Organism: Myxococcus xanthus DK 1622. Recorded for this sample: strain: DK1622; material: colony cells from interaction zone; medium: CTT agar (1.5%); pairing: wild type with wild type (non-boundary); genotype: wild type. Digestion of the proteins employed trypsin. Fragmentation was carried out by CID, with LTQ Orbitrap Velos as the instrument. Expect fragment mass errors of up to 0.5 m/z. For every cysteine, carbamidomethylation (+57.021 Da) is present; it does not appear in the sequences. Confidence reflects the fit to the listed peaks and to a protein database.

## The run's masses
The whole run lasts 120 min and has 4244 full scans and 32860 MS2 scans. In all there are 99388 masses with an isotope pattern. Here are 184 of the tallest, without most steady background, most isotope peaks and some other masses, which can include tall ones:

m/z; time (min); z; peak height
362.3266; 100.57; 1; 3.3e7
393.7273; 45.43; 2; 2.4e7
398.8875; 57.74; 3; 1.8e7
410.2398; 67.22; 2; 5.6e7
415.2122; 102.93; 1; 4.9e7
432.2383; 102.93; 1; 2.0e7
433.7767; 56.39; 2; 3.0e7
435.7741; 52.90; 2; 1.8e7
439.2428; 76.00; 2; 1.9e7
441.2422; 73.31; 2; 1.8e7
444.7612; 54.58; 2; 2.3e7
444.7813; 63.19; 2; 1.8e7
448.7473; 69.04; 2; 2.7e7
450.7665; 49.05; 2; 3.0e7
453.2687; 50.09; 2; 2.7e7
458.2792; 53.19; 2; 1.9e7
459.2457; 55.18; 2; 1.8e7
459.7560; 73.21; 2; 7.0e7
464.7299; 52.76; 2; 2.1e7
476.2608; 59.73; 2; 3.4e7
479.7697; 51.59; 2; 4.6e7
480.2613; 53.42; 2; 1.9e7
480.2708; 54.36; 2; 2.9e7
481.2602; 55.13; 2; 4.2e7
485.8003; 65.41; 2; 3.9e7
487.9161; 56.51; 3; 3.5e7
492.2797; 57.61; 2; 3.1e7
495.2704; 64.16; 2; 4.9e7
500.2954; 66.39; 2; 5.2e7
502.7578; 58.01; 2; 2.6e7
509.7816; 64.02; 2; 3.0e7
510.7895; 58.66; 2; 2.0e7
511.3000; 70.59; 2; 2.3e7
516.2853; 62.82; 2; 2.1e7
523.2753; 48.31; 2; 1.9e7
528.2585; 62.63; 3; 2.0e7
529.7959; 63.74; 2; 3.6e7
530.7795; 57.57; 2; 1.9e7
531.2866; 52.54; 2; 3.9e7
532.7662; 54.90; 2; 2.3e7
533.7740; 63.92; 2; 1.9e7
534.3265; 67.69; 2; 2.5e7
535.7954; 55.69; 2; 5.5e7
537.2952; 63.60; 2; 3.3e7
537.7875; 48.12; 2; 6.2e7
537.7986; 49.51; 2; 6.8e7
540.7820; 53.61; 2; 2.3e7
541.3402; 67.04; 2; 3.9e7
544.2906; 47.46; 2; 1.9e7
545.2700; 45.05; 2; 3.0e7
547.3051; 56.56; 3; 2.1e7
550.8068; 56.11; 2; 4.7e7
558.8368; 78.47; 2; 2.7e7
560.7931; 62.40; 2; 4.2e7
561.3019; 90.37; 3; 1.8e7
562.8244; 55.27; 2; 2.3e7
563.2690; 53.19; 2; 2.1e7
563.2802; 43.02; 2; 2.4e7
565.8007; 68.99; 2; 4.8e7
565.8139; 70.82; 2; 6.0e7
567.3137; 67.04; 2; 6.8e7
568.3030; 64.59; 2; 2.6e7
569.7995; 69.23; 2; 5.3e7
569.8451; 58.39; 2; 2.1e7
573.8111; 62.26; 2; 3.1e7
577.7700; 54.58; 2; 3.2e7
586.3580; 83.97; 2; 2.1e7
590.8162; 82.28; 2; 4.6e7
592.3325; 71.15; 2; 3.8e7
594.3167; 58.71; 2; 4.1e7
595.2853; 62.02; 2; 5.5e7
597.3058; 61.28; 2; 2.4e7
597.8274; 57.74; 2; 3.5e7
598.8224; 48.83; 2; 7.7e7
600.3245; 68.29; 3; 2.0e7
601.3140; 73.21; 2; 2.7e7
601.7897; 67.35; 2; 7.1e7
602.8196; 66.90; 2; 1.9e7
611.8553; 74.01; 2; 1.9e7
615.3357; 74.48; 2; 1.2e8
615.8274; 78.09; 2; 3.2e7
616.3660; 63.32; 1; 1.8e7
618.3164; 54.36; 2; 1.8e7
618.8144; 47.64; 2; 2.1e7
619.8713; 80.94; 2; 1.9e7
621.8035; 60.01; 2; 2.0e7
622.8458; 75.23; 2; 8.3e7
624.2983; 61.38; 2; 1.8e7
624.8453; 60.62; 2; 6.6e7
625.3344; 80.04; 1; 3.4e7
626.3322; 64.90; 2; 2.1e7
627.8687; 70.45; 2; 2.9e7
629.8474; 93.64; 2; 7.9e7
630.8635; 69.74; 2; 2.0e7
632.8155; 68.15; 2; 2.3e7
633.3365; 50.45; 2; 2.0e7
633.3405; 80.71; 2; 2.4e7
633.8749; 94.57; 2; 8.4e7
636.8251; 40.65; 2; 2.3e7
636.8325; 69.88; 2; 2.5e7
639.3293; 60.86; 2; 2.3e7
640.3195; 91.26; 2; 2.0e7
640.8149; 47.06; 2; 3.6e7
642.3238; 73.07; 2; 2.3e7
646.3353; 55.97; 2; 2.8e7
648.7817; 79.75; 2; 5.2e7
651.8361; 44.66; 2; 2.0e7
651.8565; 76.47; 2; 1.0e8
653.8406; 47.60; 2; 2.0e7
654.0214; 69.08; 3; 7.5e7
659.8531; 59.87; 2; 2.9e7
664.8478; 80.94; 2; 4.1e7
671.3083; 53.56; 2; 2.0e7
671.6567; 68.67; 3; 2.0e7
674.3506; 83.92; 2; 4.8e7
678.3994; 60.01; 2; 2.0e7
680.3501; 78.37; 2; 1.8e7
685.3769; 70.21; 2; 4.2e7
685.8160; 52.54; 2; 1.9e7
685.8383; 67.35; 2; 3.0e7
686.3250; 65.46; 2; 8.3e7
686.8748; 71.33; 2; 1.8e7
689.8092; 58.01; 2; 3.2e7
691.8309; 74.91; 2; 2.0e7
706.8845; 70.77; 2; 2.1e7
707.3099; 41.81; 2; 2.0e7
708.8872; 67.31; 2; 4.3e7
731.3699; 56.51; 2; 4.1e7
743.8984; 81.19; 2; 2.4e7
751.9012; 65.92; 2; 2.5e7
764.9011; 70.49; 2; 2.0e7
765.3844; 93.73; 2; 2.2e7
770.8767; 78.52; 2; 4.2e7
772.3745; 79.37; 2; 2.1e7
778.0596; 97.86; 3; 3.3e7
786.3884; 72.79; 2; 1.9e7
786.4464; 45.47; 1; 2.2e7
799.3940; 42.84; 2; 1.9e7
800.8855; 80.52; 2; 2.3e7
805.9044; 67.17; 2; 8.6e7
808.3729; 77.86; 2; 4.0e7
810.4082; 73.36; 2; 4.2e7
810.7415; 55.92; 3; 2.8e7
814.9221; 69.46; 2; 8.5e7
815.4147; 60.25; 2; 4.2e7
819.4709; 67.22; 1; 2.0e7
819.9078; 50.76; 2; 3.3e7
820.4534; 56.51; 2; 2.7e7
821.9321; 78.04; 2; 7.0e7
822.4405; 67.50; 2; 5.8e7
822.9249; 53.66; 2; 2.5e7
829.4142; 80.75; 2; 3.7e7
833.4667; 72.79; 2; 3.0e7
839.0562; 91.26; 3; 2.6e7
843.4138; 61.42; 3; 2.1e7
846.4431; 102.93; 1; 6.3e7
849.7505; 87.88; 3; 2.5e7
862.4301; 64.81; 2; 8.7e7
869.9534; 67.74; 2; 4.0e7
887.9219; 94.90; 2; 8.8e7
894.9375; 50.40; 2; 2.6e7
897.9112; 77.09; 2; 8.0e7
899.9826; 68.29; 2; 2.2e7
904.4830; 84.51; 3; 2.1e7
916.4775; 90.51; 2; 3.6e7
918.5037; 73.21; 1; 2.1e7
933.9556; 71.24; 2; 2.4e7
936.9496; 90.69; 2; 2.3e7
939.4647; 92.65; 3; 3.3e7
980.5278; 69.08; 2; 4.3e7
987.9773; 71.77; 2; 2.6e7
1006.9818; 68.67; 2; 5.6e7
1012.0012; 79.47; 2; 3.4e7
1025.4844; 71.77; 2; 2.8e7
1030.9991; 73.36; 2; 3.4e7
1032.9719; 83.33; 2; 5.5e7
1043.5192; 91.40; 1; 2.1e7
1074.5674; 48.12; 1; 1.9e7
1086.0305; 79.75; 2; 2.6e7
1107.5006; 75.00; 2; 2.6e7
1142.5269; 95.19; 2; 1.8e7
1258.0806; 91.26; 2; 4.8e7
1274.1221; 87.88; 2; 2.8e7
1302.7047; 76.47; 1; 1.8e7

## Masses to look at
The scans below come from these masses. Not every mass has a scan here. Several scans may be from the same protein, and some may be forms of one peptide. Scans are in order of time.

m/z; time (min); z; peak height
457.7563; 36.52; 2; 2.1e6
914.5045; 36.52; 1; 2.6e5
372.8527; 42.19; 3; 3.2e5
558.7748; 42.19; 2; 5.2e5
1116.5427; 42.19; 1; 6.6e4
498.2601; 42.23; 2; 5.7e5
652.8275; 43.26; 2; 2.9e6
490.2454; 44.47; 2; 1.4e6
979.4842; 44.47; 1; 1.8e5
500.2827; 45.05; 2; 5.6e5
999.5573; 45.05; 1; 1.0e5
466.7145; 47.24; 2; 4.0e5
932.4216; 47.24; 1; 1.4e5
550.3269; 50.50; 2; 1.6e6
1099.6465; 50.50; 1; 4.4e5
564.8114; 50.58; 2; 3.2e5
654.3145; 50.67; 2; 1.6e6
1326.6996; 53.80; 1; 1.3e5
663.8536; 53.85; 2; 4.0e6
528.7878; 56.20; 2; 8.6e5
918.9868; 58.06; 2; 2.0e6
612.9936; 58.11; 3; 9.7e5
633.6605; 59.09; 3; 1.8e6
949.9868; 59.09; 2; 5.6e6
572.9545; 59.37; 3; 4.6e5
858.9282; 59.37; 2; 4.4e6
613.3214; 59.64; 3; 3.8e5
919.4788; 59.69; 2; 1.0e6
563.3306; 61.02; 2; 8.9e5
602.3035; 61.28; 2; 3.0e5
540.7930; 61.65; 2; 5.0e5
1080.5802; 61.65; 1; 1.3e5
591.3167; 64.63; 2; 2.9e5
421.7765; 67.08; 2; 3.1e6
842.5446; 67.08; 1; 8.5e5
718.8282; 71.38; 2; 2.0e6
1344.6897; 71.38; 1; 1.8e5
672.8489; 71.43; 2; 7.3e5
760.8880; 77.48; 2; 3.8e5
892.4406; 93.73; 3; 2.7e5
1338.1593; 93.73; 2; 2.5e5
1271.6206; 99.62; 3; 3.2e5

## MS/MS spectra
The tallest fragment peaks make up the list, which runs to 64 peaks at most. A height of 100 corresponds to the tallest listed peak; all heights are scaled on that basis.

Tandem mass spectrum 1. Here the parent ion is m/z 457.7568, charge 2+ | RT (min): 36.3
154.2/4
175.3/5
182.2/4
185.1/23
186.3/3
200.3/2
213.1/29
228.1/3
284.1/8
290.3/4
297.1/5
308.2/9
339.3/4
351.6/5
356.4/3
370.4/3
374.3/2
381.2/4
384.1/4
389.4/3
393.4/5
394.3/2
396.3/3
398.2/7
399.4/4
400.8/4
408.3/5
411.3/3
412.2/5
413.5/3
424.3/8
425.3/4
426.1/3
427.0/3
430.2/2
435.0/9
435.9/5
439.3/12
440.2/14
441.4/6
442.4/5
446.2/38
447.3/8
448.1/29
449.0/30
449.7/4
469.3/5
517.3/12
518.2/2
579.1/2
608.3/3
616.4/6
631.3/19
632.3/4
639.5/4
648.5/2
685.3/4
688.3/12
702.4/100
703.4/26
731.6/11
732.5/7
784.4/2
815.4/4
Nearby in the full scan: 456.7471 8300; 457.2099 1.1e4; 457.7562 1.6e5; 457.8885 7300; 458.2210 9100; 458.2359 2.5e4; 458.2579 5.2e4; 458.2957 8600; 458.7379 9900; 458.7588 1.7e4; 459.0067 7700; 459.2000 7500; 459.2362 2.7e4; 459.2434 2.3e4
Possible identities:
1) VLANAGVDR - 99%
From: TonB-dependent receptor (MXAN_4746, Q1D365)
Fragment annotation:
| m/z | ion |
|---|---|
| 175.3 | y1 |
| 185.1 | a2 |
| 213.1 | b2 |
| 284.1 | b3 |
| 290.3 | y2 |
| 381.2 | b4-NH3 |
| 398.2 | b4 |
| 446.2 | y4 |
| 447.3 | y4 M+1 |
| 449.0 | prec-H2O²⁺ |
| 469.3 | b5 |
| 517.3 | y5 |
| 518.2 | y5 M+1 |
| 608.3 | b7-NH3 |
| 631.3 | y6 |
| 632.3 | y6 M+1 |
| 685.3 | y7-NH3 |
| 702.4 | y7 |
| 703.4 | y7 M+1 |
| 815.4 | y8 |

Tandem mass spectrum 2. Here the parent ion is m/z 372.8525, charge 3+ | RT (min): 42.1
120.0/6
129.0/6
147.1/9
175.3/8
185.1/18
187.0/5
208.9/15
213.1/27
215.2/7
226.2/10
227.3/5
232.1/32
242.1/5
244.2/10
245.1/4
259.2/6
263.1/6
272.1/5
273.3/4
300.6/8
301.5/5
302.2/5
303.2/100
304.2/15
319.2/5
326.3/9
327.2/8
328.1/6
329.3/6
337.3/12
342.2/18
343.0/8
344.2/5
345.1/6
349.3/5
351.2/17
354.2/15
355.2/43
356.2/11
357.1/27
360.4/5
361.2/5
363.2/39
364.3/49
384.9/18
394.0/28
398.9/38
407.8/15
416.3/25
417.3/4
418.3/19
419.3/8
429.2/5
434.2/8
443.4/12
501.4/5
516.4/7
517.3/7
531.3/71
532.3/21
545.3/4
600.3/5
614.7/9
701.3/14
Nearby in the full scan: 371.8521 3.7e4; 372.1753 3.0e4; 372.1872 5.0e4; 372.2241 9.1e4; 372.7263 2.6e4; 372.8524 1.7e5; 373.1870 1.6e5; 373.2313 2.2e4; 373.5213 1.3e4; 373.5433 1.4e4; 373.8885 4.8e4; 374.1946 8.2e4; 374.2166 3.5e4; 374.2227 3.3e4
Possible identities:
1) FDHEATLAGR - 99%
From: TonB-dependent receptor (MXAN_4746, Q1D365)
Fragment annotation:
| m/z | ion |
|---|---|
| 175.3 | y1 |
| 208.9 | y4²⁺ |
| 232.1 | y2 |
| 259.2 | y5²⁺ |
| 263.1 | b2 |
| 300.6 | b5²⁺ |
| 303.2 | y3 |
| 342.2 | b6-H2O²⁺ |
| 351.2 | b6²⁺ |
| 398.9 | b7-H2O²⁺ |
| 407.8 | b7²⁺ |
| 416.3 | y4 |
| 417.3 | y4 M+1 |
| 434.2 | b8-H2O²⁺ |
| 443.4 | b8²⁺ |
| 517.3 | y5 |
| 600.3 | b5 |
| 701.3 | b6 |

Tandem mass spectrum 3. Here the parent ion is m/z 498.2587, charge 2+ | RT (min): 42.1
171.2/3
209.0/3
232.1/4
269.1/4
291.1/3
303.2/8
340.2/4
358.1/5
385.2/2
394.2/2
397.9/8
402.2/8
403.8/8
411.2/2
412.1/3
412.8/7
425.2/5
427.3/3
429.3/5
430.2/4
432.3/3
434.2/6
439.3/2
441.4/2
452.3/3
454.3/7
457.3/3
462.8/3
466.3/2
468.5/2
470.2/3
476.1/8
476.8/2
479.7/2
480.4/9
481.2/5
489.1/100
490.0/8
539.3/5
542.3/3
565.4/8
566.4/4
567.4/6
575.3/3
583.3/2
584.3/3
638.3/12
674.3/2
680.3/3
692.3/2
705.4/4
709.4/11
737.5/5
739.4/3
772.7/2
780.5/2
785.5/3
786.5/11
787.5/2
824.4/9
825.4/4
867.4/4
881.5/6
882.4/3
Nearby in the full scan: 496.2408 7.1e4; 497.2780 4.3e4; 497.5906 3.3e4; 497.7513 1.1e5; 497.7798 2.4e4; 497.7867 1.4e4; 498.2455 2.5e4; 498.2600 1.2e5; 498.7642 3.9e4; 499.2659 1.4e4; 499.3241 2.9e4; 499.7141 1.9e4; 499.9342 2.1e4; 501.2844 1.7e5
Possible identities:
1) GASAAAIYGSK - 99%
From: TonB-dependent receptor (MXAN_4746, Q1D365)
Fragment annotation:
| m/z | ion |
|---|---|
| 269.1 | b4-H2O |
| 291.1 | y3 |
| 340.2 | b5-H2O |
| 358.1 | b5 |
| 411.2 | b6-H2O |
| 429.3 | b6 |
| 454.3 | y4 |
| 489.1 | prec-H2O²⁺ |
| 542.3 | b7 |
| 567.4 | y5 |
| 638.3 | y6 |
| 692.3 | y7-NH3 |
| 705.4 | b8 |
| 709.4 | y7 |
| 780.5 | y8 |
| 867.4 | y9 |

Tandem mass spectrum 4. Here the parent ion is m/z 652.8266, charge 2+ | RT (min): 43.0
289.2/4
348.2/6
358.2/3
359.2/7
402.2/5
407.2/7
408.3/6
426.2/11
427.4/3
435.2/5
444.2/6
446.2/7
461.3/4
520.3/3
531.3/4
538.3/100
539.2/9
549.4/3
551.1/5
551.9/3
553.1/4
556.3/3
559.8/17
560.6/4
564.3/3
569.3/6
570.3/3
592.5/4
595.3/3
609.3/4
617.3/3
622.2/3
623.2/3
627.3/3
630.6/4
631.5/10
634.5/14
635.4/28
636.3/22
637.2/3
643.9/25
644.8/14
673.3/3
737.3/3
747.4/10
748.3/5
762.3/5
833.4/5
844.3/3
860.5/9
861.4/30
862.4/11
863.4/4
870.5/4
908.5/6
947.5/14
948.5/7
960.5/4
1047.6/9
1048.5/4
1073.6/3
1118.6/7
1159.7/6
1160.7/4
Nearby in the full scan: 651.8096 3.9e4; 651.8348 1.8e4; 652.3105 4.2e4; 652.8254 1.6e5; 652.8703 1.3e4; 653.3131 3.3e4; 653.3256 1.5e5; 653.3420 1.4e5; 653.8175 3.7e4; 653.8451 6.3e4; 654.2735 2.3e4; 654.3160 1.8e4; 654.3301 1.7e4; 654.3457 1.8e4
Possible identities:
1) SVASVNSEEINR - 99%
From: TonB-dependent receptor (MXAN_4746, Q1D365)
Fragment annotation:
| m/z | ion |
|---|---|
| 289.2 | y2 |
| 402.2 | y3 |
| 426.2 | b5-H2O |
| 427.4 | b5-H2O M+1 |
| 444.2 | b5 |
| 531.3 | y4 |
| 559.8 | y10²⁺ |
| 617.3 | a7 |
| 627.3 | b7-H2O |
| 643.9 | prec-H2O²⁺ |
| 747.4 | y6 |
| 748.3 | y6 M+1 |
| 861.4 | y7 |
| 862.4 | y7 M+1 |
| 960.5 | y8 |
| 1047.6 | y9 |
| 1048.5 | y9 M+1 |
| 1118.6 | y10 |

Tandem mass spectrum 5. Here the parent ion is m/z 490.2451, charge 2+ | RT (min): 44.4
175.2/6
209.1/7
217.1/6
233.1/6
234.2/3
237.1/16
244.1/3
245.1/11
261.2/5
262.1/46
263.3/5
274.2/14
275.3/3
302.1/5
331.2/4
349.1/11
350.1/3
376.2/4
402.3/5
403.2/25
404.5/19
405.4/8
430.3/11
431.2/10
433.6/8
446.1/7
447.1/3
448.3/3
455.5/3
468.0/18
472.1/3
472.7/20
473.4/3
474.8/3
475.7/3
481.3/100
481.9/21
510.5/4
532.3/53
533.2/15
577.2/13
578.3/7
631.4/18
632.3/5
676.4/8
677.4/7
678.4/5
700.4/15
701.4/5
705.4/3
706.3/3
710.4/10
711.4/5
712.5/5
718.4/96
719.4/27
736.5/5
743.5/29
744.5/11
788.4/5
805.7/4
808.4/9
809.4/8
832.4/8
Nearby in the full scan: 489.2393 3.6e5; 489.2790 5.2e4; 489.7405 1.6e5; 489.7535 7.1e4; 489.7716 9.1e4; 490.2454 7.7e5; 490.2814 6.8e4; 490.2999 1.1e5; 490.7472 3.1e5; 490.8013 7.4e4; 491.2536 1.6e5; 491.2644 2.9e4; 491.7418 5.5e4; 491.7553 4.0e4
Possible identities:
1) FNSVEEVR - 99%
From: TonB-dependent receptor (MXAN_4746, Q1D365)
Fragment annotation:
| m/z | ion |
|---|---|
| 175.2 | y1 |
| 244.1 | b2-H2O |
| 245.1 | b2-NH3 |
| 262.1 | b2 |
| 274.2 | y2 |
| 331.2 | b3-H2O |
| 349.1 | b3 |
| 350.1 | b3 M+1 |
| 403.2 | y3 |
| 448.3 | b4 |
| 481.3 | prec-H2O²⁺ |
| 532.3 | y4 |
| 533.2 | y4 M+1 |
| 577.2 | b5 |
| 631.4 | y5 |
| 632.3 | y5 M+1 |
| 700.4 | y6-H2O |
| 706.3 | b6 |
| 718.4 | y6 |
| 719.4 | y6 M+1 |
| 788.4 | b7-NH3 |
| 832.4 | y7 |

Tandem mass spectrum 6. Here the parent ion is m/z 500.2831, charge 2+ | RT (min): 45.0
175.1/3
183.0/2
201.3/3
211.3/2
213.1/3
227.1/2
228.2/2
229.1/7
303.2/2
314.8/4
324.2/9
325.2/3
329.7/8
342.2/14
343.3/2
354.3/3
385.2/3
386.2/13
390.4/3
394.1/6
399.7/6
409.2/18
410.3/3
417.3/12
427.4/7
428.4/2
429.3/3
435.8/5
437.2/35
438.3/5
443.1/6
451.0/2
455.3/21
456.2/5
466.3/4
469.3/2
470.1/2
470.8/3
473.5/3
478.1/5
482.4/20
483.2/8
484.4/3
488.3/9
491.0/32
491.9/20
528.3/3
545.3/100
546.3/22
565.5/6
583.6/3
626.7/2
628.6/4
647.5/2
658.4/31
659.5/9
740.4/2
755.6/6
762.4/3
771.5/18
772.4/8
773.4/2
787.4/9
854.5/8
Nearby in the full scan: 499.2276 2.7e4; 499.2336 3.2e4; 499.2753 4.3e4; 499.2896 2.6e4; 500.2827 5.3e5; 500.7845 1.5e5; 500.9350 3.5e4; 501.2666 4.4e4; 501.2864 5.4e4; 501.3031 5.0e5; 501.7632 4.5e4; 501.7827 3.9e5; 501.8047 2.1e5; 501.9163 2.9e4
Possible identities:
1) EVLIGANQR - 99%
From: TonB-dependent receptor (MXAN_4746, Q1D365)
Fragment annotation:
| m/z | ion |
|---|---|
| 175.1 | y1 |
| 229.1 | b2 |
| 303.2 | y2 |
| 324.2 | b3-H2O |
| 329.7 | y6²⁺ |
| 342.2 | b3 |
| 386.2 | y7²⁺ |
| 417.3 | y3 |
| 435.8 | y8²⁺ |
| 437.2 | b4-H2O |
| 438.3 | b4-H2O M+1 |
| 455.3 | b4 |
| 456.2 | b4 M+1 |
| 488.3 | y4 |
| 491.0 | prec-H2O²⁺ |
| 528.3 | y5-NH3 |
| 545.3 | y5 |
| 546.3 | y5 M+1 |
| 658.4 | y6 |
| 659.5 | y6 M+1 |
| 771.5 | y7 |
| 772.4 | y7 M+1 |

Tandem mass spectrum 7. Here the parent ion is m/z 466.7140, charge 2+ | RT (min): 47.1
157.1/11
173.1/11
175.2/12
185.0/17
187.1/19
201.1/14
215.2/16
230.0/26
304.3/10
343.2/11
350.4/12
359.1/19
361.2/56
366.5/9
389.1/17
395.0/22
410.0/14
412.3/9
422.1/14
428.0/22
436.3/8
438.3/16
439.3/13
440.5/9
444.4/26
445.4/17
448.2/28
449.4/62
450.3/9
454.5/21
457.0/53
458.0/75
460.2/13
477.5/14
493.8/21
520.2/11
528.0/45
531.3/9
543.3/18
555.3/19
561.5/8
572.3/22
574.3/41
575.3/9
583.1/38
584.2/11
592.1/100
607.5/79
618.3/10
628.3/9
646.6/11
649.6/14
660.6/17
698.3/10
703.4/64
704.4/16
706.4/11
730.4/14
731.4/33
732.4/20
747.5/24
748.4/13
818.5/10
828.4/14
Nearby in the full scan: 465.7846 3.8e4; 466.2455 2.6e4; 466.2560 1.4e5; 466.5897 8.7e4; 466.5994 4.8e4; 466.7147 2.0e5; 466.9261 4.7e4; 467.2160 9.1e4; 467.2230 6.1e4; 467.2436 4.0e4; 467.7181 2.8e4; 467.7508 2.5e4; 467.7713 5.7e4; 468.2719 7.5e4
Possible identities:
1) NDENVWR - 99%
From: TonB-dependent receptor (MXAN_4746, Q1D365)
Fragment annotation:
| m/z | ion |
|---|---|
| 175.2 | y1 |
| 230.0 | b2 |
| 359.1 | b3 |
| 361.2 | y2 |
| 458.0 | prec-H2O²⁺ |
| 460.2 | y3 |
| 555.3 | b5-NH3 |
| 574.3 | y4 |
| 575.3 | y4 M+1 |
| 703.4 | y5 |
| 704.4 | y5 M+1 |
| 818.5 | y6 |

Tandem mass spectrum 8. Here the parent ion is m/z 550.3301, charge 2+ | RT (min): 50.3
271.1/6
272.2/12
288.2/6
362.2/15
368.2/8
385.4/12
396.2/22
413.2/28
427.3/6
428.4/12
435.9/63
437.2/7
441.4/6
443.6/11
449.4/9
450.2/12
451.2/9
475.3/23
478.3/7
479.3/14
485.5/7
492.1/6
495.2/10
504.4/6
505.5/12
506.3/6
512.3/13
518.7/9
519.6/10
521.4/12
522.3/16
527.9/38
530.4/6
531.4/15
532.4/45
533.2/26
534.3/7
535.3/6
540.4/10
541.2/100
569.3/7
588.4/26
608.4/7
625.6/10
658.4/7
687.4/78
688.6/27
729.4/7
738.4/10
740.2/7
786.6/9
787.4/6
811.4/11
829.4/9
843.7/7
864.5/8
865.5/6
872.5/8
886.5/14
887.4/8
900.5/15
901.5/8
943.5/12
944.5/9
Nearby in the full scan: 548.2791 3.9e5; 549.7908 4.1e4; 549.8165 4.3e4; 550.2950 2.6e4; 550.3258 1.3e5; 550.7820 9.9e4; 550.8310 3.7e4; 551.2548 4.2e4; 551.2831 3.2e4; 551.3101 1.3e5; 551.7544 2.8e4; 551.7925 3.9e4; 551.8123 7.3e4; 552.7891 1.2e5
Possible identities:
1) AANGVVIINTK - 99%
From: TonB-dependent receptor (MXAN_4746, Q1D365)
Fragment annotation:
| m/z | ion |
|---|---|
| 362.2 | y3 |
| 396.2 | b5-NH3 |
| 413.2 | b5 |
| 475.3 | y4 |
| 479.3 | y9²⁺ |
| 495.2 | b6-NH3 |
| 512.3 | b6 |
| 541.2 | prec-H2O²⁺ |
| 588.4 | y5 |
| 608.4 | b7-NH3 |
| 687.4 | y6 |
| 688.6 | y6 M+1 |
| 738.4 | b8 |
| 786.6 | y7 |
| 787.4 | y7 M+1 |
| 843.7 | y8 |

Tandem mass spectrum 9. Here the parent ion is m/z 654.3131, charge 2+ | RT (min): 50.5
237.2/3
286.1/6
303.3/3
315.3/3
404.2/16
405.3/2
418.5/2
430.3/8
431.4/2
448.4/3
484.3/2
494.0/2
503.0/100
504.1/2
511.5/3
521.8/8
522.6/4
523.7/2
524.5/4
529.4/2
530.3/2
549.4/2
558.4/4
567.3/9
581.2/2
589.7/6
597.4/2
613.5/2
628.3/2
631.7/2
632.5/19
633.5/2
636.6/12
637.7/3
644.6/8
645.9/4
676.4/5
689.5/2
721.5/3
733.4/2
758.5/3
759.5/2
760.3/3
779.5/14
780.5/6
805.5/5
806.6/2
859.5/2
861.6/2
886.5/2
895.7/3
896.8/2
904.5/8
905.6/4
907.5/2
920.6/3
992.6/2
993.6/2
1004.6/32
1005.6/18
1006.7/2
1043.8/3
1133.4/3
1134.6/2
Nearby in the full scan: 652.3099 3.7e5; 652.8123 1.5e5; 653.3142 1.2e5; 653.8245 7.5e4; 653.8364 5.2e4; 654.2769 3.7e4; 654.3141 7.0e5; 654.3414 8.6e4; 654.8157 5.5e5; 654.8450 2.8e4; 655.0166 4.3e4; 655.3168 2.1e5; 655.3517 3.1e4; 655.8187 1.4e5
Possible identities:
1) SSEPQFEVTQR - 99%
From: TonB-dependent receptor (MXAN_4746, Q1D365)
Fragment annotation:
| m/z | ion |
|---|---|
| 303.3 | y2 |
| 404.2 | y3 |
| 405.3 | y3 M+1 |
| 503.0 | y8²⁺ |
| 529.4 | b5 |
| 567.3 | y9²⁺ |
| 632.5 | y5 |
| 633.5 | y5 M+1 |
| 676.4 | b6 |
| 779.5 | y6 |
| 780.5 | y6 M+1 |
| 805.5 | b7 |
| 806.6 | b7 M+1 |
| 886.5 | b8-H2O |
| 904.5 | b8 |
| 905.6 | b8 M+1 |
| 907.5 | y7 |
| 1004.6 | y8 |
| 1005.6 | b9 |
| 1006.7 | b9 M+1 |

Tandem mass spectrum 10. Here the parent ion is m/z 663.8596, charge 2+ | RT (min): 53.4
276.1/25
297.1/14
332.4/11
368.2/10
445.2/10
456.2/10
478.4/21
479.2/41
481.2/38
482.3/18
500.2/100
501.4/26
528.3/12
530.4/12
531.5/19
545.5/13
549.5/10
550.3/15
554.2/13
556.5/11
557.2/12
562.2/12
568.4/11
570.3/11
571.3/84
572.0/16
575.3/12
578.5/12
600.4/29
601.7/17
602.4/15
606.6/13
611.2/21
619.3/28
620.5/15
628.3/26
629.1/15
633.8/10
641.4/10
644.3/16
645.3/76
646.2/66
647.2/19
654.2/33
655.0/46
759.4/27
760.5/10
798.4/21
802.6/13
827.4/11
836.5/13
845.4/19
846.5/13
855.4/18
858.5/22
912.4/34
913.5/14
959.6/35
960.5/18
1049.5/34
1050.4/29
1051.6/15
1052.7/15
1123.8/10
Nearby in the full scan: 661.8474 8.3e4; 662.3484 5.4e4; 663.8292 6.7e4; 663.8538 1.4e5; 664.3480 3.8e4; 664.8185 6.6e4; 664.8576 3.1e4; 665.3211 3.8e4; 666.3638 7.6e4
Possible identities:
1) APAQTVDQALQGK - 90%
From: TonB-dependent receptor (MXAN_4746, Q1D365)
Fragment annotation:
| m/z | ion |
|---|---|
| 332.4 | y3 |
| 368.2 | b4 |
| 445.2 | y4 |
| 550.3 | b6-H2O |
| 568.4 | b6 |
| 628.3 | y12²⁺ |
| 644.3 | y6 |
| 655.0 | prec-H2O²⁺ |
| 759.4 | y7 |
| 760.5 | y7 M+1 |
| 858.5 | y8 |
| 959.6 | y9 |
| 960.5 | y9 M+1 |

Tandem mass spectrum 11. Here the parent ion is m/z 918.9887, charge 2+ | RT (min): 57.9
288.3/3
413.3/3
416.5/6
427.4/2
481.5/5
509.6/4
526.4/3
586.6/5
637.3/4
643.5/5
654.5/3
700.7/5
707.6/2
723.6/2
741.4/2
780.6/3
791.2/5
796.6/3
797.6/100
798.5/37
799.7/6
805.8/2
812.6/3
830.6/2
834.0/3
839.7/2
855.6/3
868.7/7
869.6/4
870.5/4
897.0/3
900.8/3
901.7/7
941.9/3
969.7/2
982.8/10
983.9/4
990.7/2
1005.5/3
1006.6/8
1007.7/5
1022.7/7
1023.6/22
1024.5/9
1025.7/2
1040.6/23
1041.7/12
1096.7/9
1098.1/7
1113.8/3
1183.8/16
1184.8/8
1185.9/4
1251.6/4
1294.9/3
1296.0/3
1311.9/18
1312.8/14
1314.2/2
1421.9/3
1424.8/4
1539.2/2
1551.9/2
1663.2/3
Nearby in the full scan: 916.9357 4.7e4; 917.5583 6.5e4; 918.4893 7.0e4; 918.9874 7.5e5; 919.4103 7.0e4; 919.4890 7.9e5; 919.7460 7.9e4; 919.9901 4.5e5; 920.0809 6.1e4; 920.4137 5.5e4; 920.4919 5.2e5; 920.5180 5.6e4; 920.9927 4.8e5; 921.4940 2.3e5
Possible identities:
1) VAGANIQSNGGAPGGGLQLR - 99%
From: TonB-dependent receptor (MXAN_4746, Q1D365)
Fragment annotation:
| m/z | ion |
|---|---|
| 288.3 | y2 |
| 413.3 | b5 |
| 416.5 | y3 |
| 509.6 | b6-NH3 |
| 526.4 | b6 |
| 586.6 | y5 |
| 643.5 | y6 |
| 654.5 | b7 |
| 700.7 | y7 |
| 723.6 | b8-H2O |
| 741.4 | b8 |
| 780.6 | y8-NH3 |
| 797.6 | y8 |
| 798.5 | y8 M+1 |
| 805.8 | y17²⁺ |
| 855.6 | b9 |
| 868.7 | y9 |
| 969.7 | b11 |
| 982.8 | y11 |
| 983.9 | y11 M+1 |
| 1022.7 | b12-H2O |
| 1023.6 | b12-NH3 |
| 1024.5 | b12-NH3 M+1 |
| 1040.6 | b12 |
| 1041.7 | b12 M+1 |
| 1096.7 | y12 |
| 1183.8 | y13 |
| 1184.8 | y13 M+1 |
| 1251.6 | b15 |
| 1294.9 | y14-NH3 |
| 1296.0 | y14-NH3 M+1 |
| 1311.9 | y14 |
| 1312.8 | y14 M+1 |
| 1421.9 | b17 |
| 1424.8 | y15 |
| 1663.2 | b19 |

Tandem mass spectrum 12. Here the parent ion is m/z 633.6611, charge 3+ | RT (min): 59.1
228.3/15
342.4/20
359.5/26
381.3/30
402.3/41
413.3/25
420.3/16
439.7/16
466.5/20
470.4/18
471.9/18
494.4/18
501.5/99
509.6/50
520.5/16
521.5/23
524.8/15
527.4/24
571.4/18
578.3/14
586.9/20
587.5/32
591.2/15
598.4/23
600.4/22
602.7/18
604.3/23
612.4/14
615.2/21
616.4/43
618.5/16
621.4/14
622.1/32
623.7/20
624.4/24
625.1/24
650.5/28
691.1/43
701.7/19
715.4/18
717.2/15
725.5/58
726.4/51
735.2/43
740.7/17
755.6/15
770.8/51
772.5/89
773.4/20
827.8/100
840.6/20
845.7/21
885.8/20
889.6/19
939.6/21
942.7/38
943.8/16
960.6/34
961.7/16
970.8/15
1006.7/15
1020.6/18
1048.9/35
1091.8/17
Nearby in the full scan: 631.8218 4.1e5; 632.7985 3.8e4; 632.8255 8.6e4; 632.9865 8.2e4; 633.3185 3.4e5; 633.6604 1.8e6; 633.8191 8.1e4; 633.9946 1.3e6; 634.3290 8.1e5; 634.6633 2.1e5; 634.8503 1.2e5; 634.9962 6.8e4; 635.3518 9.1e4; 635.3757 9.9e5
Possible identities:
1) NLNAGQQNVDSGTVVNLR - 99%
From: TonB-dependent receptor (MXAN_4746, Q1D365)
Fragment annotation:
| m/z | ion |
|---|---|
| 228.3 | b2 |
| 402.3 | y3 |
| 413.3 | b4 |
| 470.4 | b5 or b9²⁺ |
| 501.5 | y4 |
| 571.4 | b11²⁺ |
| 587.5 | y11²⁺ |
| 598.4 | b6 |
| 650.5 | b13²⁺ |
| 691.1 | b14-H2O²⁺ |
| 715.4 | y13²⁺ |
| 840.6 | b8 |
| 939.6 | b9 |
| 960.6 | y9 |
| 961.7 | y9 M+1 |

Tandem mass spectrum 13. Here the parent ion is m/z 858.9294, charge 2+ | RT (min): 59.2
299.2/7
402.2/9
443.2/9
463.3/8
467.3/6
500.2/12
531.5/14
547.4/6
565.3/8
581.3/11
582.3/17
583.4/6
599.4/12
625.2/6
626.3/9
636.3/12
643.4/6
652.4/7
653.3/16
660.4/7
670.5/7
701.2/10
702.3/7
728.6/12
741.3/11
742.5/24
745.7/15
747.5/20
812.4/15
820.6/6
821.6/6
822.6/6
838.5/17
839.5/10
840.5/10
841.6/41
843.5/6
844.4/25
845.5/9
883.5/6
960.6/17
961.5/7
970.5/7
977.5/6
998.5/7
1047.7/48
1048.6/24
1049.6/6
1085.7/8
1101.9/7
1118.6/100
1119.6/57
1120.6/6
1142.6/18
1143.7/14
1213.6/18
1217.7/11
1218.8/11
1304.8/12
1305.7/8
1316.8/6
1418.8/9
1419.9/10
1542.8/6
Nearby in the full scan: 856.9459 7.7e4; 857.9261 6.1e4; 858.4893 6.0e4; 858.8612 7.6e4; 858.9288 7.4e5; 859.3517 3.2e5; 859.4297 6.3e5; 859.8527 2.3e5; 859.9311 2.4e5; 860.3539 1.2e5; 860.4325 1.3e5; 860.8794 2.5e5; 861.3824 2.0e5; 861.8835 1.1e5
Against scan 4, this peptide measures about 412.21 Da heavier. Shared peaks include scan 4's y3, y4, y6, y8, y9 and y10.
Possible identities:
1) NLANSVASVNSEEINR - 99%
From: TonB-dependent receptor (MXAN_4746, Q1D365)
Fragment annotation:
| m/z | ion |
|---|---|
| 299.2 | b3 |
| 402.2 | y3 |
| 500.2 | b5 |
| 531.5 | y4 |
| 581.3 | b6-H2O |
| 582.3 | b6-NH3 |
| 583.4 | b6-NH3 M+1 |
| 599.4 | b6 |
| 643.4 | y5-NH3 |
| 652.4 | b7-H2O |
| 653.3 | b7-NH3 |
| 660.4 | y5 |
| 670.5 | b7 |
| 701.2 | y13-H2O²⁺ |
| 745.7 | y14²⁺ |
| 747.5 | y6 |
| 838.5 | b9-H2O |
| 843.5 | y7-H2O |
| 844.4 | y7-NH3 |
| 845.5 | y7-NH3 M+1 |
| 960.6 | y8 |
| 961.5 | y8 M+1 |
| 970.5 | b10 |
| 1047.7 | y9 |
| 1048.6 | y9 M+1 |
| 1118.6 | y10 |
| 1119.6 | y10 M+1 |
| 1217.7 | y11 |
| 1218.8 | y11 M+1 |
| 1304.8 | y12 |
| 1305.7 | y12 M+1 |
| 1418.8 | y13 |
| 1419.9 | y13 M+1 |
| 1542.8 | b15 |

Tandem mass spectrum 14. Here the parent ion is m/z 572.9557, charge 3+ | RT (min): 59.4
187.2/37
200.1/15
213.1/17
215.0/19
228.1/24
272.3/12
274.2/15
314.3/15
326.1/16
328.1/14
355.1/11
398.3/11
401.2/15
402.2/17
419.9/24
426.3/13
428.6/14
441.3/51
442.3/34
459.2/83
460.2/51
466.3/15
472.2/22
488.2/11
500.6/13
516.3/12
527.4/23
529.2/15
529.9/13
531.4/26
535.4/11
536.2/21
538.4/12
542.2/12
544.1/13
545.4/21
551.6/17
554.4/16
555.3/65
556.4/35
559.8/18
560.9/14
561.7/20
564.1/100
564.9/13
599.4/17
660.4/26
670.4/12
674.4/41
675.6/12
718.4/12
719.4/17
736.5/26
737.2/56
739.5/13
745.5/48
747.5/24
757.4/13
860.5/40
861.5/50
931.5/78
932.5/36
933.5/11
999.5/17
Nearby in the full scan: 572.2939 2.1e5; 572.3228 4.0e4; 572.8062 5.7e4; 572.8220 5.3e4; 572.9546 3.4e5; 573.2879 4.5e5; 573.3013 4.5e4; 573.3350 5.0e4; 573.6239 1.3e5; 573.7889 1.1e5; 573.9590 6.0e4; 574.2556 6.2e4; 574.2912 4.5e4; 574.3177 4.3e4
Same neutral mass as scan 13, in a different charge state and at about the same time. The peaks in common include that scan's b6, b7, y3, y4, y5, y6 and y14²⁺.
Possible identities:
1) NLANSVASVNSEEINR - 99%
From: TonB-dependent receptor (MXAN_4746, Q1D365)
Fragment annotation:
| m/z | ion |
|---|---|
| 228.1 | b2 |
| 402.2 | y3 |
| 419.9 | b9-H2O²⁺ |
| 531.4 | y4 |
| 559.8 | y10²⁺ |
| 599.4 | b6 |
| 660.4 | y5 |
| 670.4 | b7 |
| 739.5 | b8-H2O |
| 745.5 | y14²⁺ |
| 747.5 | y6 |
| 757.4 | b8 |
| 861.5 | y7 |

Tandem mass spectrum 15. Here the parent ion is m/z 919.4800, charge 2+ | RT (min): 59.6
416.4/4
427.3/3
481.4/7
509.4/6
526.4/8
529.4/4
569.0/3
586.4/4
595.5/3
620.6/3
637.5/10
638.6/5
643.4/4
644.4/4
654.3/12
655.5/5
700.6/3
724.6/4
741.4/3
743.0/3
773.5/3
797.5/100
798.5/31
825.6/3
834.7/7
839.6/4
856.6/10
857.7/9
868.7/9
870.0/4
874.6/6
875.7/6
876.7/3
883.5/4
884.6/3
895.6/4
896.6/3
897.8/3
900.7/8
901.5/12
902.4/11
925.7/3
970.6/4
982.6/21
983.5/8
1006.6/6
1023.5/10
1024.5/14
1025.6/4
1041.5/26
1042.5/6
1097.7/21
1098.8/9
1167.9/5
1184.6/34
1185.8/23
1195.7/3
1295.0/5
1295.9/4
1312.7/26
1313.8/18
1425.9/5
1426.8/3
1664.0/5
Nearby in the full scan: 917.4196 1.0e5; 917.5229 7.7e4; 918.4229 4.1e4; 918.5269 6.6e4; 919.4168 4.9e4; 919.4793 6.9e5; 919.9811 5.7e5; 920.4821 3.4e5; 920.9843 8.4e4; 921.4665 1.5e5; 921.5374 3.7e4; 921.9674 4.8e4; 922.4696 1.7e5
Compared with scan 11, this peptide measures about 0.98 Da heavier. Recurring here: that scan's b8, y3, y5, y6, y7, y8, y9 and y11.
Possible identities:
1) VAGANIQSN(deam)GGAPGGGLQLR - 99%
From: TonB-dependent receptor (MXAN_4746, Q1D365)
Fragment annotation:
| m/z | ion |
|---|---|
| 416.4 | y3 |
| 509.4 | b6-NH3 |
| 526.4 | b6 |
| 529.4 | y4 |
| 586.4 | y5 |
| 637.5 | b7-NH3 |
| 638.6 | b7-NH3 M+1 |
| 643.4 | y6 |
| 654.3 | b7 |
| 700.6 | y7 |
| 724.6 | b8-NH3 |
| 741.4 | b8 |
| 797.5 | y8 |
| 798.5 | y8 M+1 |
| 834.7 | y18²⁺ |
| 839.6 | b9-NH3 |
| 856.6 | b9 |
| 868.7 | y9 |
| 895.6 | b10-H2O |
| 925.7 | y10 |
| 970.6 | b11 |
| 982.6 | y11 |
| 983.5 | y11 M+1 |
| 1023.5 | b12-H2O |
| 1024.5 | b12-NH3 |
| 1025.6 | b12-NH3 M+1 |
| 1041.5 | b12 |
| 1042.5 | b12 M+1 |
| 1097.7 | y12 |
| 1098.8 | y12 M+1 |
| 1184.6 | y13 |
| 1185.8 | y13 M+1 |
| 1195.7 | b14 |
| 1312.7 | y14 |
| 1313.8 | y14 M+1 |
| 1425.9 | y15 |
| 1426.8 | y15 M+1 |
| 1664.0 | b19 |

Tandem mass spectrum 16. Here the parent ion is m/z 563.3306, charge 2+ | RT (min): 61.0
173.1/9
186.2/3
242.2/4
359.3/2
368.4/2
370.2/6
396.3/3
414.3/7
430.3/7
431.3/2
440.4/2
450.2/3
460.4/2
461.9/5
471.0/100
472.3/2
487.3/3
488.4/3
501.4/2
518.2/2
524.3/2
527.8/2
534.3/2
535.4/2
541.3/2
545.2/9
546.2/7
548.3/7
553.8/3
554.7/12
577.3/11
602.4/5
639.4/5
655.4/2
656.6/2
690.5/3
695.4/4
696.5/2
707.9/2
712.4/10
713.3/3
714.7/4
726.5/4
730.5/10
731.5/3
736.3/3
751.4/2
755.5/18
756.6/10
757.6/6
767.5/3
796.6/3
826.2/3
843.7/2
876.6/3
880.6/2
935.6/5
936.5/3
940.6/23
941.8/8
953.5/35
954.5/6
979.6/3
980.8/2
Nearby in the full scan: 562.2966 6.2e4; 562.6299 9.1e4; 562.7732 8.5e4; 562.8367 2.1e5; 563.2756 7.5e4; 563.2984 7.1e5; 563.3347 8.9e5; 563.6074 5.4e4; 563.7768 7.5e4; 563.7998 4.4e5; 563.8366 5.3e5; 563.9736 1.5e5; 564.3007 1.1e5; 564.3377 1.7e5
Possible identities:
1) ANPLQTAALVK - 90%
From: TonB-dependent receptor (MXAN_4746, Q1D365)
Fragment annotation:
| m/z | ion |
|---|---|
| 186.2 | b2 |
| 359.3 | y3 |
| 396.3 | b4 |
| 430.3 | y4 |
| 431.3 | y4 M+1 |
| 471.0 | y9²⁺ |
| 501.4 | y5 |
| 524.3 | b5 |
| 554.7 | prec-H2O²⁺ |
| 602.4 | y6 |
| 712.4 | y7-H2O |
| 713.3 | y7-H2O M+1 |
| 730.5 | y7 |
| 731.5 | y7 M+1 |
| 767.5 | b8 |
| 940.6 | y9 |
| 941.8 | y9 M+1 |
| 979.6 | b10 |
| 980.8 | b10 M+1 |

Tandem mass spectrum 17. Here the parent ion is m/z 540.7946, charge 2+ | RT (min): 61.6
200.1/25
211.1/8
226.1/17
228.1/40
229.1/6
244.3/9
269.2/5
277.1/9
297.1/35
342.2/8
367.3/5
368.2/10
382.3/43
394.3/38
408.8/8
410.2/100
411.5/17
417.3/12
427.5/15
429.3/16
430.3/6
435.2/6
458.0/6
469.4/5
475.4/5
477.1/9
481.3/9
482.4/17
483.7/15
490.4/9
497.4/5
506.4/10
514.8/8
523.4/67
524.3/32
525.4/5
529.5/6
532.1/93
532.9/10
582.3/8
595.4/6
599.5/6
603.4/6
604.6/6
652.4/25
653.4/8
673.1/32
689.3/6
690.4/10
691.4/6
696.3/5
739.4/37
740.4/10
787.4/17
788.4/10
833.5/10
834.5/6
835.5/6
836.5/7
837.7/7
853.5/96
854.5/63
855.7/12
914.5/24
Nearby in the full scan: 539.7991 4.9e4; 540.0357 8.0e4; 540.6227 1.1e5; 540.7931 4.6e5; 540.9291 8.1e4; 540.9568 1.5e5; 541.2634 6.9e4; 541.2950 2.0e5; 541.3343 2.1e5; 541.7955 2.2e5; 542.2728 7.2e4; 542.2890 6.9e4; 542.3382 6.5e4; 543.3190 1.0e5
Possible identities:
1) NLNSGLNLVH - 99%
From: TonB-dependent receptor (MXAN_4746, Q1D365)
Fragment annotation:
| m/z | ion |
|---|---|
| 200.1 | a2 |
| 211.1 | b2-NH3 |
| 228.1 | b2 |
| 342.2 | b3 |
| 368.2 | y3 |
| 427.5 | y8²⁺ |
| 429.3 | b4 |
| 430.3 | b4 M+1 |
| 469.4 | b5-NH3 |
| 482.4 | y4 |
| 532.1 | prec-H2O²⁺ |
| 582.3 | b6-NH3 |
| 595.4 | y5 |
| 599.5 | b6 |
| 652.4 | y6 |
| 653.4 | y6 M+1 |
| 696.3 | b7-NH3 |
| 739.4 | y7 |
| 740.4 | y7 M+1 |
| 836.5 | y8-NH3 |
| 853.5 | y8 |
| 854.5 | y8 M+1 |

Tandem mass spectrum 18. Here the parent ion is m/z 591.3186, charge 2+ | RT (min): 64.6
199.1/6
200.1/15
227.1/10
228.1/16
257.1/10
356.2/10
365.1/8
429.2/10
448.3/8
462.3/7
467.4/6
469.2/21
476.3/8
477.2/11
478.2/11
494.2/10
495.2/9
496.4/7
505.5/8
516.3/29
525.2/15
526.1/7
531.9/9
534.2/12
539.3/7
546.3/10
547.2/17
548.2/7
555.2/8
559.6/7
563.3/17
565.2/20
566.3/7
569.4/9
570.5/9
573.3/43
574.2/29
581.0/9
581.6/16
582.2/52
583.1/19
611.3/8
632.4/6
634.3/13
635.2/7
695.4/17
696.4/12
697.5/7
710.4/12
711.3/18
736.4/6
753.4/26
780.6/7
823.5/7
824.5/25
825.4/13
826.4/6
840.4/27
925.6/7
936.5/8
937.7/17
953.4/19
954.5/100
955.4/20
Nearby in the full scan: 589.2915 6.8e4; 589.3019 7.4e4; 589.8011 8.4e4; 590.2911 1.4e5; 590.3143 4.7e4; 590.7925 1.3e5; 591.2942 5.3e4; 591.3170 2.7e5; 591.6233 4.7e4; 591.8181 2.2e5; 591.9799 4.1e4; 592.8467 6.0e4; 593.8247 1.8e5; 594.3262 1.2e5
Compared with scan 17, this peptide measures about 101.05 Da heavier. Recurring here: that scan's b2 and b4. Shifted by that mass: scan 17's y3 to 469.2 (y4 here), y5 to 696.4 (y6 here), y6 to 753.4 (y7 here), y7 to 840.4 (y8 here), y8 to 954.5 (y9 here).
Possible identities:
1) NLNSGLNLVHT - 99%
From: TonB-dependent receptor (MXAN_4746, Q1D365)
Fragment annotation:
| m/z | ion |
|---|---|
| 200.1 | a2 |
| 228.1 | b2 |
| 257.1 | y2 |
| 356.2 | y3 |
| 429.2 | b4 |
| 469.2 | y4 |
| 534.2 | y10²⁺ |
| 565.2 | y5-H2O |
| 582.2 | prec-H2O²⁺ |
| 696.4 | y6 |
| 697.5 | y6 M+1 |
| 736.4 | y7-NH3 |
| 753.4 | y7 |
| 826.4 | b8 |
| 840.4 | y8 |
| 925.6 | b9 |
| 936.5 | y9-H2O |
| 954.5 | y9 |
| 955.4 | y9 M+1 |

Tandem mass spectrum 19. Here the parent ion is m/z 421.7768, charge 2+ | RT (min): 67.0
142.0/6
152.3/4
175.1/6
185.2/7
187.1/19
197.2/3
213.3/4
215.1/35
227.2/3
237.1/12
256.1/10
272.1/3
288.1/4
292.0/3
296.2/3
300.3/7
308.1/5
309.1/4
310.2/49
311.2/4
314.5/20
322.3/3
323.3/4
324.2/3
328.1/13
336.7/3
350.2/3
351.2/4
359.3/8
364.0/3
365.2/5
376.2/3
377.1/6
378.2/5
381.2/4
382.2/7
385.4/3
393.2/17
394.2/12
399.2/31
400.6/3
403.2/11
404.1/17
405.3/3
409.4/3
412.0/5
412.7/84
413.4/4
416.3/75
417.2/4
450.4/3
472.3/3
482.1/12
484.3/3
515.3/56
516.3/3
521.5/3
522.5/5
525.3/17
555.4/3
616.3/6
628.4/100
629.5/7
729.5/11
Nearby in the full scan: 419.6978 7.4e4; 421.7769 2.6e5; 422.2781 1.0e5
Possible identities:
1) LTLVGALR - 99%
From: TonB-dependent receptor (MXAN_4746, Q1D365)
Fragment annotation:
| m/z | ion |
|---|---|
| 175.1 | y1 |
| 187.1 | a2 |
| 197.2 | b2-H2O |
| 215.1 | b2 |
| 310.2 | b3-H2O |
| 328.1 | b3 |
| 359.3 | y3 |
| 412.7 | prec-H2O²⁺ |
| 416.3 | y4 |
| 417.2 | y4 M+1 |
| 484.3 | b5 |
| 515.3 | y5 |
| 516.3 | y5 M+1 |
| 555.4 | b6 |
| 628.4 | y6 |
| 629.5 | y6 M+1 |
| 729.5 | y7 |

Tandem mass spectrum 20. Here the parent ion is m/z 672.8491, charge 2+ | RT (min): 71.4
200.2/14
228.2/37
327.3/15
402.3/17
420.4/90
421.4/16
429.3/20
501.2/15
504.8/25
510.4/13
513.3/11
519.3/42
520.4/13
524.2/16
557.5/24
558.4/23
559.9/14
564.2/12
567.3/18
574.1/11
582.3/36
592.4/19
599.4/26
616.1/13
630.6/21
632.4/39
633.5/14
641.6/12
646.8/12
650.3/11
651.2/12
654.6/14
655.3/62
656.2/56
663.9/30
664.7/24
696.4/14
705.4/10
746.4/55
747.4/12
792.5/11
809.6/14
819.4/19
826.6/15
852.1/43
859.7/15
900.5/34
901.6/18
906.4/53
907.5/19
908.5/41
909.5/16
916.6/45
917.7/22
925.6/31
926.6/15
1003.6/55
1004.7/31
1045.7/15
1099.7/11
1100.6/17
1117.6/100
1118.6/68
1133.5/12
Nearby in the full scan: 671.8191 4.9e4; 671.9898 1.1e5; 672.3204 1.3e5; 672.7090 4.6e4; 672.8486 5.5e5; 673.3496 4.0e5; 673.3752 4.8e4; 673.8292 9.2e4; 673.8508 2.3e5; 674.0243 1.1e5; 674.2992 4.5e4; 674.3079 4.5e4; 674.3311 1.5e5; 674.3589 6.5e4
Compared with scan 18, this peptide measures about 163.06 Da heavier. Shared peaks include scan 18's b2, b4, b8 and b9. Shifted by that mass: scan 18's y2 to 420.4 (y3 here), y3 to 519.3 (y4 here), y4 to 632.4 (y5 here), y6 to 859.7 (y7 here), y7 to 916.6 (y8 here).
Possible identities:
1) NLNSGLNLVHTY - 99%
From: TonB-dependent receptor (MXAN_4746, Q1D365)
Fragment annotation:
| m/z | ion |
|---|---|
| 200.2 | a2 |
| 228.2 | b2 |
| 420.4 | y3 |
| 421.4 | y3 M+1 |
| 429.3 | b4 |
| 519.3 | y4 |
| 520.4 | y4 M+1 |
| 599.4 | b6 |
| 616.1 | y11²⁺ |
| 632.4 | y5 |
| 633.5 | y5 M+1 |
| 663.9 | prec-H2O²⁺ |
| 696.4 | b7-NH3 |
| 746.4 | y6 |
| 747.4 | y6 M+1 |
| 826.6 | b8 |
| 859.7 | y7 |
| 916.6 | y8 |
| 917.7 | y8 M+1 |
| 925.6 | b9 |
| 926.6 | b9 M+1 |
| 1003.6 | y9 |
| 1004.7 | y9 M+1 |
| 1045.7 | b10-NH3 |
| 1100.6 | y10-NH3 |
| 1117.6 | y10 |
| 1118.6 | y10 M+1 |

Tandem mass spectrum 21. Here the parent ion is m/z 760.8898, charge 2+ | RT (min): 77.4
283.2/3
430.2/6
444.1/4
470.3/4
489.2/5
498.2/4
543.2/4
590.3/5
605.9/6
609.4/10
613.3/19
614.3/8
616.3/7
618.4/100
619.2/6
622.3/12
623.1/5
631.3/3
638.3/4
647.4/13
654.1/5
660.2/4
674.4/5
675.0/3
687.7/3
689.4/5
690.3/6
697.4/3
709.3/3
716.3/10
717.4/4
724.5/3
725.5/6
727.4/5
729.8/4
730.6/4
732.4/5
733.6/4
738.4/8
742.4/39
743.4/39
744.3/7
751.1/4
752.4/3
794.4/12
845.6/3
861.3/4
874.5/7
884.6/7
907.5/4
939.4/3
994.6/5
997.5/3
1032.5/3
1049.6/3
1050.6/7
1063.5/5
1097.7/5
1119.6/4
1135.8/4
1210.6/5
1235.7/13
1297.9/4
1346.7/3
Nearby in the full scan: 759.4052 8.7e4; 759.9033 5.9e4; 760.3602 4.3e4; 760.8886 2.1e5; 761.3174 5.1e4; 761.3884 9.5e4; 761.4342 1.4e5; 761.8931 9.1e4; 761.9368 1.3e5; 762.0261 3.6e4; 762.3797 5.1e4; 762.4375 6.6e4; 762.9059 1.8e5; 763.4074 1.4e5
Possible identities:
1) DGLPGSSLFGTSQVR - 99%
From: TonB-dependent receptor (MXAN_4746, Q1D365)
Fragment annotation:
| m/z | ion |
|---|---|
| 489.2 | y4 |
| 590.3 | y5 |
| 609.4 | y12-H2O²⁺ |
| 614.3 | b7 |
| 618.4 | y12²⁺ |
| 647.4 | y6 |
| 675.0 | y13²⁺ |
| 709.3 | b8-H2O |
| 727.4 | b8 |
| 794.4 | y7 |
| 874.5 | b9 |
| 907.5 | y8 |
| 994.6 | y9 |
| 1032.5 | b11 |
| 1119.6 | b12 |
| 1235.7 | y12 |
| 1346.7 | b14 |

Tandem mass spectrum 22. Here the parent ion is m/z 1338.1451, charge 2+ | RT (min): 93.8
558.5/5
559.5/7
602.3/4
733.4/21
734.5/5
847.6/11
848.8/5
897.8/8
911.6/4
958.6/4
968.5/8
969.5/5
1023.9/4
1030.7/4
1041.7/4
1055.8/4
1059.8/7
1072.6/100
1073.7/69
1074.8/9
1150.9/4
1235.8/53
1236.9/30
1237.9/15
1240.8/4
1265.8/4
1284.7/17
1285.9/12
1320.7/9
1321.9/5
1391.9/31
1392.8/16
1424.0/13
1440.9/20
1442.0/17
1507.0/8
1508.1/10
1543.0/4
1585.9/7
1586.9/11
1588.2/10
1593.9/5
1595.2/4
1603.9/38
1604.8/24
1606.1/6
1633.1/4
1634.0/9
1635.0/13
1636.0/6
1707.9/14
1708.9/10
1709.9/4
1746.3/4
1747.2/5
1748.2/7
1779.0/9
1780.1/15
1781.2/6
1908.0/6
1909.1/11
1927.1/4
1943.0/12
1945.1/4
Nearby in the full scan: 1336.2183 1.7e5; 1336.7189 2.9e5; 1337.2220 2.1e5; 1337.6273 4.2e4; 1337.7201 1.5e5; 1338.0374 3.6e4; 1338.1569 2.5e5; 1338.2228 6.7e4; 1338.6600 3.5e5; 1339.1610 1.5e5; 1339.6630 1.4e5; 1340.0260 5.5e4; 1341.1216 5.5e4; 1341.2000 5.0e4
Possible identities:
1) APEFLPLEANSDGVYPQNPFLSNR - 90%
From: TonB-dependent receptor (MXAN_4746, Q1D365)
Fragment annotation:
| m/z | ion |
|---|---|
| 558.5 | b5 |
| 733.4 | y6 |
| 734.5 | y6 M+1 |
| 847.6 | y7 |
| 848.8 | y7 M+1 |
| 897.8 | b8 |
| 958.6 | y8-NH3 |
| 968.5 | b9 |
| 969.5 | b9 M+1 |
| 1055.8 | y9-NH3 |
| 1059.8 | y19²⁺ |
| 1072.6 | y9 |
| 1073.7 | y9 M+1 |
| 1235.8 | y10 |
| 1236.9 | y10 M+1 |
| 1284.7 | b12 |
| 1285.9 | b12 M+1 |
| 1391.9 | y12 |
| 1392.8 | y12 M+1 |
| 1440.9 | b14 |
| 1442.0 | b14 M+1 |
| 1585.9 | b15-H2O |
| 1586.9 | b15-NH3 |
| 1593.9 | y14 |
| 1603.9 | b15 |
| 1604.8 | b15 M+1 |
| 1707.9 | y15 |
| 1708.9 | y15 M+1 |
| 1779.0 | y16 |
| 1908.0 | y17 |
| 1943.0 | b18 |

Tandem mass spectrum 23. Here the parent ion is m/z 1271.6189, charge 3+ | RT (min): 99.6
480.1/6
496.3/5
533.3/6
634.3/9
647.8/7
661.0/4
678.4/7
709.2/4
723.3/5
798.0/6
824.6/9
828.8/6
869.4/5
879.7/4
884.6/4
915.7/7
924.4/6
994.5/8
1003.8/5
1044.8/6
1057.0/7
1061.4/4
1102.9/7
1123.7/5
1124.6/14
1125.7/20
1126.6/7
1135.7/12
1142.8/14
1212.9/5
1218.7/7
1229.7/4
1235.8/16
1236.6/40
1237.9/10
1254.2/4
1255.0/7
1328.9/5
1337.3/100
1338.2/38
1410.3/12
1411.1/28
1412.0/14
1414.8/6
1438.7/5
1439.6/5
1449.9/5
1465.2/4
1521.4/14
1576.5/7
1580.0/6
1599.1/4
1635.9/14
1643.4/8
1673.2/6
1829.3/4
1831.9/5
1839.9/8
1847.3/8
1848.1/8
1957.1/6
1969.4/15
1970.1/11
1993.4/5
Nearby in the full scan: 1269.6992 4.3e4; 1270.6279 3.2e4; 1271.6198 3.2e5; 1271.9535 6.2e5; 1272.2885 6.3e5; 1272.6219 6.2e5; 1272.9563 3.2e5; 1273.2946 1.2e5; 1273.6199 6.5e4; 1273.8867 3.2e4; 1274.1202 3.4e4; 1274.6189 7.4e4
Possible identities:
1) FQQENSLFFPPELNFEPIDDGLPGSSLFGTSQVR - 30%
2) FQQENSLFFPPELNFEPLDDGLPGSSLFGTSQVR - 30%
I/L variants: identical fragment masses.
From: TonB-dependent receptor (MXAN_4746, Q1D365), if the peptide is right
Fragment annotation for the leading candidate:
| m/z | ion |
|---|---|
| 533.3 | b4 |
| 994.5 | y9 or b8 |
| 1123.7 | b9-H2O |
| 1124.6 | b9-NH3 |
| 1218.7 | y12-NH3 |
| 1235.8 | y12 |
| 1410.3 | y26²⁺ or b25²⁺ |
| 1635.9 | y16 |
| 1957.1 | y19-H2O |

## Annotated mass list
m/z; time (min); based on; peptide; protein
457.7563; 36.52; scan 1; VLANAGVDR; TonB-dependent receptor (Q1D365)
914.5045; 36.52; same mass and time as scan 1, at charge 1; VLANAGVDR; TonB-dependent receptor (Q1D365)
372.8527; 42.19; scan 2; FDHEATLAGR; TonB-dependent receptor (Q1D365)
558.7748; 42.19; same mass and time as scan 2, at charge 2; FDHEATLAGR; TonB-dependent receptor (Q1D365)
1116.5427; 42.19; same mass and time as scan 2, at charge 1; FDHEATLAGR; TonB-dependent receptor (Q1D365)
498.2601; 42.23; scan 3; GASAAAIYGSK; TonB-dependent receptor (Q1D365)
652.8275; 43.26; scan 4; SVASVNSEEINR; TonB-dependent receptor (Q1D365)
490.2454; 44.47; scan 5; FNSVEEVR; TonB-dependent receptor (Q1D365)
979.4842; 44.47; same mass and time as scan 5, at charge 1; FNSVEEVR; TonB-dependent receptor (Q1D365)
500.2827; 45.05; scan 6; EVLIGANQR; TonB-dependent receptor (Q1D365)
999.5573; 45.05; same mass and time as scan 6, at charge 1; EVLIGANQR; TonB-dependent receptor (Q1D365)
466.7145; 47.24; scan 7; NDENVWR; TonB-dependent receptor (Q1D365)
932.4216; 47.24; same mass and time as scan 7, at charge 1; NDENVWR; TonB-dependent receptor (Q1D365)
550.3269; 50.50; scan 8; AANGVVIINTK; TonB-dependent receptor (Q1D365)
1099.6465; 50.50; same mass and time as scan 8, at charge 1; AANGVVIINTK; TonB-dependent receptor (Q1D365)
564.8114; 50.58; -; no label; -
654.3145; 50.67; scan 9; SSEPQFEVTQR; TonB-dependent receptor (Q1D365)
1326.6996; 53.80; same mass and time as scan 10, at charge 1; APAQTVDQALQGK; TonB-dependent receptor (Q1D365)
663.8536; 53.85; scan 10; APAQTVDQALQGK; TonB-dependent receptor (Q1D365)
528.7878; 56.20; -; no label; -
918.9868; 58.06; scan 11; VAGANIQSNGGAPGGGLQLR; TonB-dependent receptor (Q1D365)
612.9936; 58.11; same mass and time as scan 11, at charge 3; VAGANIQSNGGAPGGGLQLR; TonB-dependent receptor (Q1D365)
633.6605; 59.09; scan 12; NLNAGQQNVDSGTVVNLR; TonB-dependent receptor (Q1D365)
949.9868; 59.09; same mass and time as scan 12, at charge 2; NLNAGQQNVDSGTVVNLR; TonB-dependent receptor (Q1D365)
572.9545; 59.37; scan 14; NLANSVASVNSEEINR; TonB-dependent receptor (Q1D365)
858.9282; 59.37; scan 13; NLANSVASVNSEEINR; TonB-dependent receptor (Q1D365)
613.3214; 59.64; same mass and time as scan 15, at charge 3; VAGANIQSN(deam)GGAPGGGLQLR; TonB-dependent receptor (Q1D365)
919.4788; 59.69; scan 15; VAGANIQSN(deam)GGAPGGGLQLR; TonB-dependent receptor (Q1D365)
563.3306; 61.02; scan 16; ANPLQTAALVK; TonB-dependent receptor (Q1D365)
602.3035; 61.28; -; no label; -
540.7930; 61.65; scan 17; NLNSGLNLVH; TonB-dependent receptor (Q1D365)
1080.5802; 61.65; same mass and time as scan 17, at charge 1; NLNSGLNLVH; TonB-dependent receptor (Q1D365)
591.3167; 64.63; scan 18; NLNSGLNLVHT; TonB-dependent receptor (Q1D365)
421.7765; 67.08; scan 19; LTLVGALR; TonB-dependent receptor (Q1D365)
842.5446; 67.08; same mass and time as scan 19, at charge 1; LTLVGALR; TonB-dependent receptor (Q1D365)
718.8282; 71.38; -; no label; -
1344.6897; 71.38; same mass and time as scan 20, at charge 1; NLNSGLNLVHTY; TonB-dependent receptor (Q1D365)
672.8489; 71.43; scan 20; NLNSGLNLVHTY; TonB-dependent receptor (Q1D365)
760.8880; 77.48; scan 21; DGLPGSSLFGTSQVR; TonB-dependent receptor (Q1D365)
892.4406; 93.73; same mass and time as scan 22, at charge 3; APEFLPLEANSDGVYPQNPFLSNR; TonB-dependent receptor (Q1D365)
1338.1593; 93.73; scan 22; APEFLPLEANSDGVYPQNPFLSNR; TonB-dependent receptor (Q1D365)
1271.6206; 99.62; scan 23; FQQENSLFFPPELNFEPIDDGLPGSSLFGTSQVR (only a guess); TonB-dependent receptor (Q1D365), if the peptide is right

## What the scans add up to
- Scans 1, 2, 3, 4, 5, 6, 7, 8, 9, 10, 11, 12, 13, 14, 15, 16, 17, 18, 19, 20, 21 and 22: 20 peptides of TonB-dependent receptor (MXAN_4746, Q1D365). These scans cover residues 64-72, 99-147, 217-238, 242-252, 267-274, 291-300, 389-430, 451-459, 479-505, 536-553 and 577-584 of its 956 residues. Scan 23 may belong here too.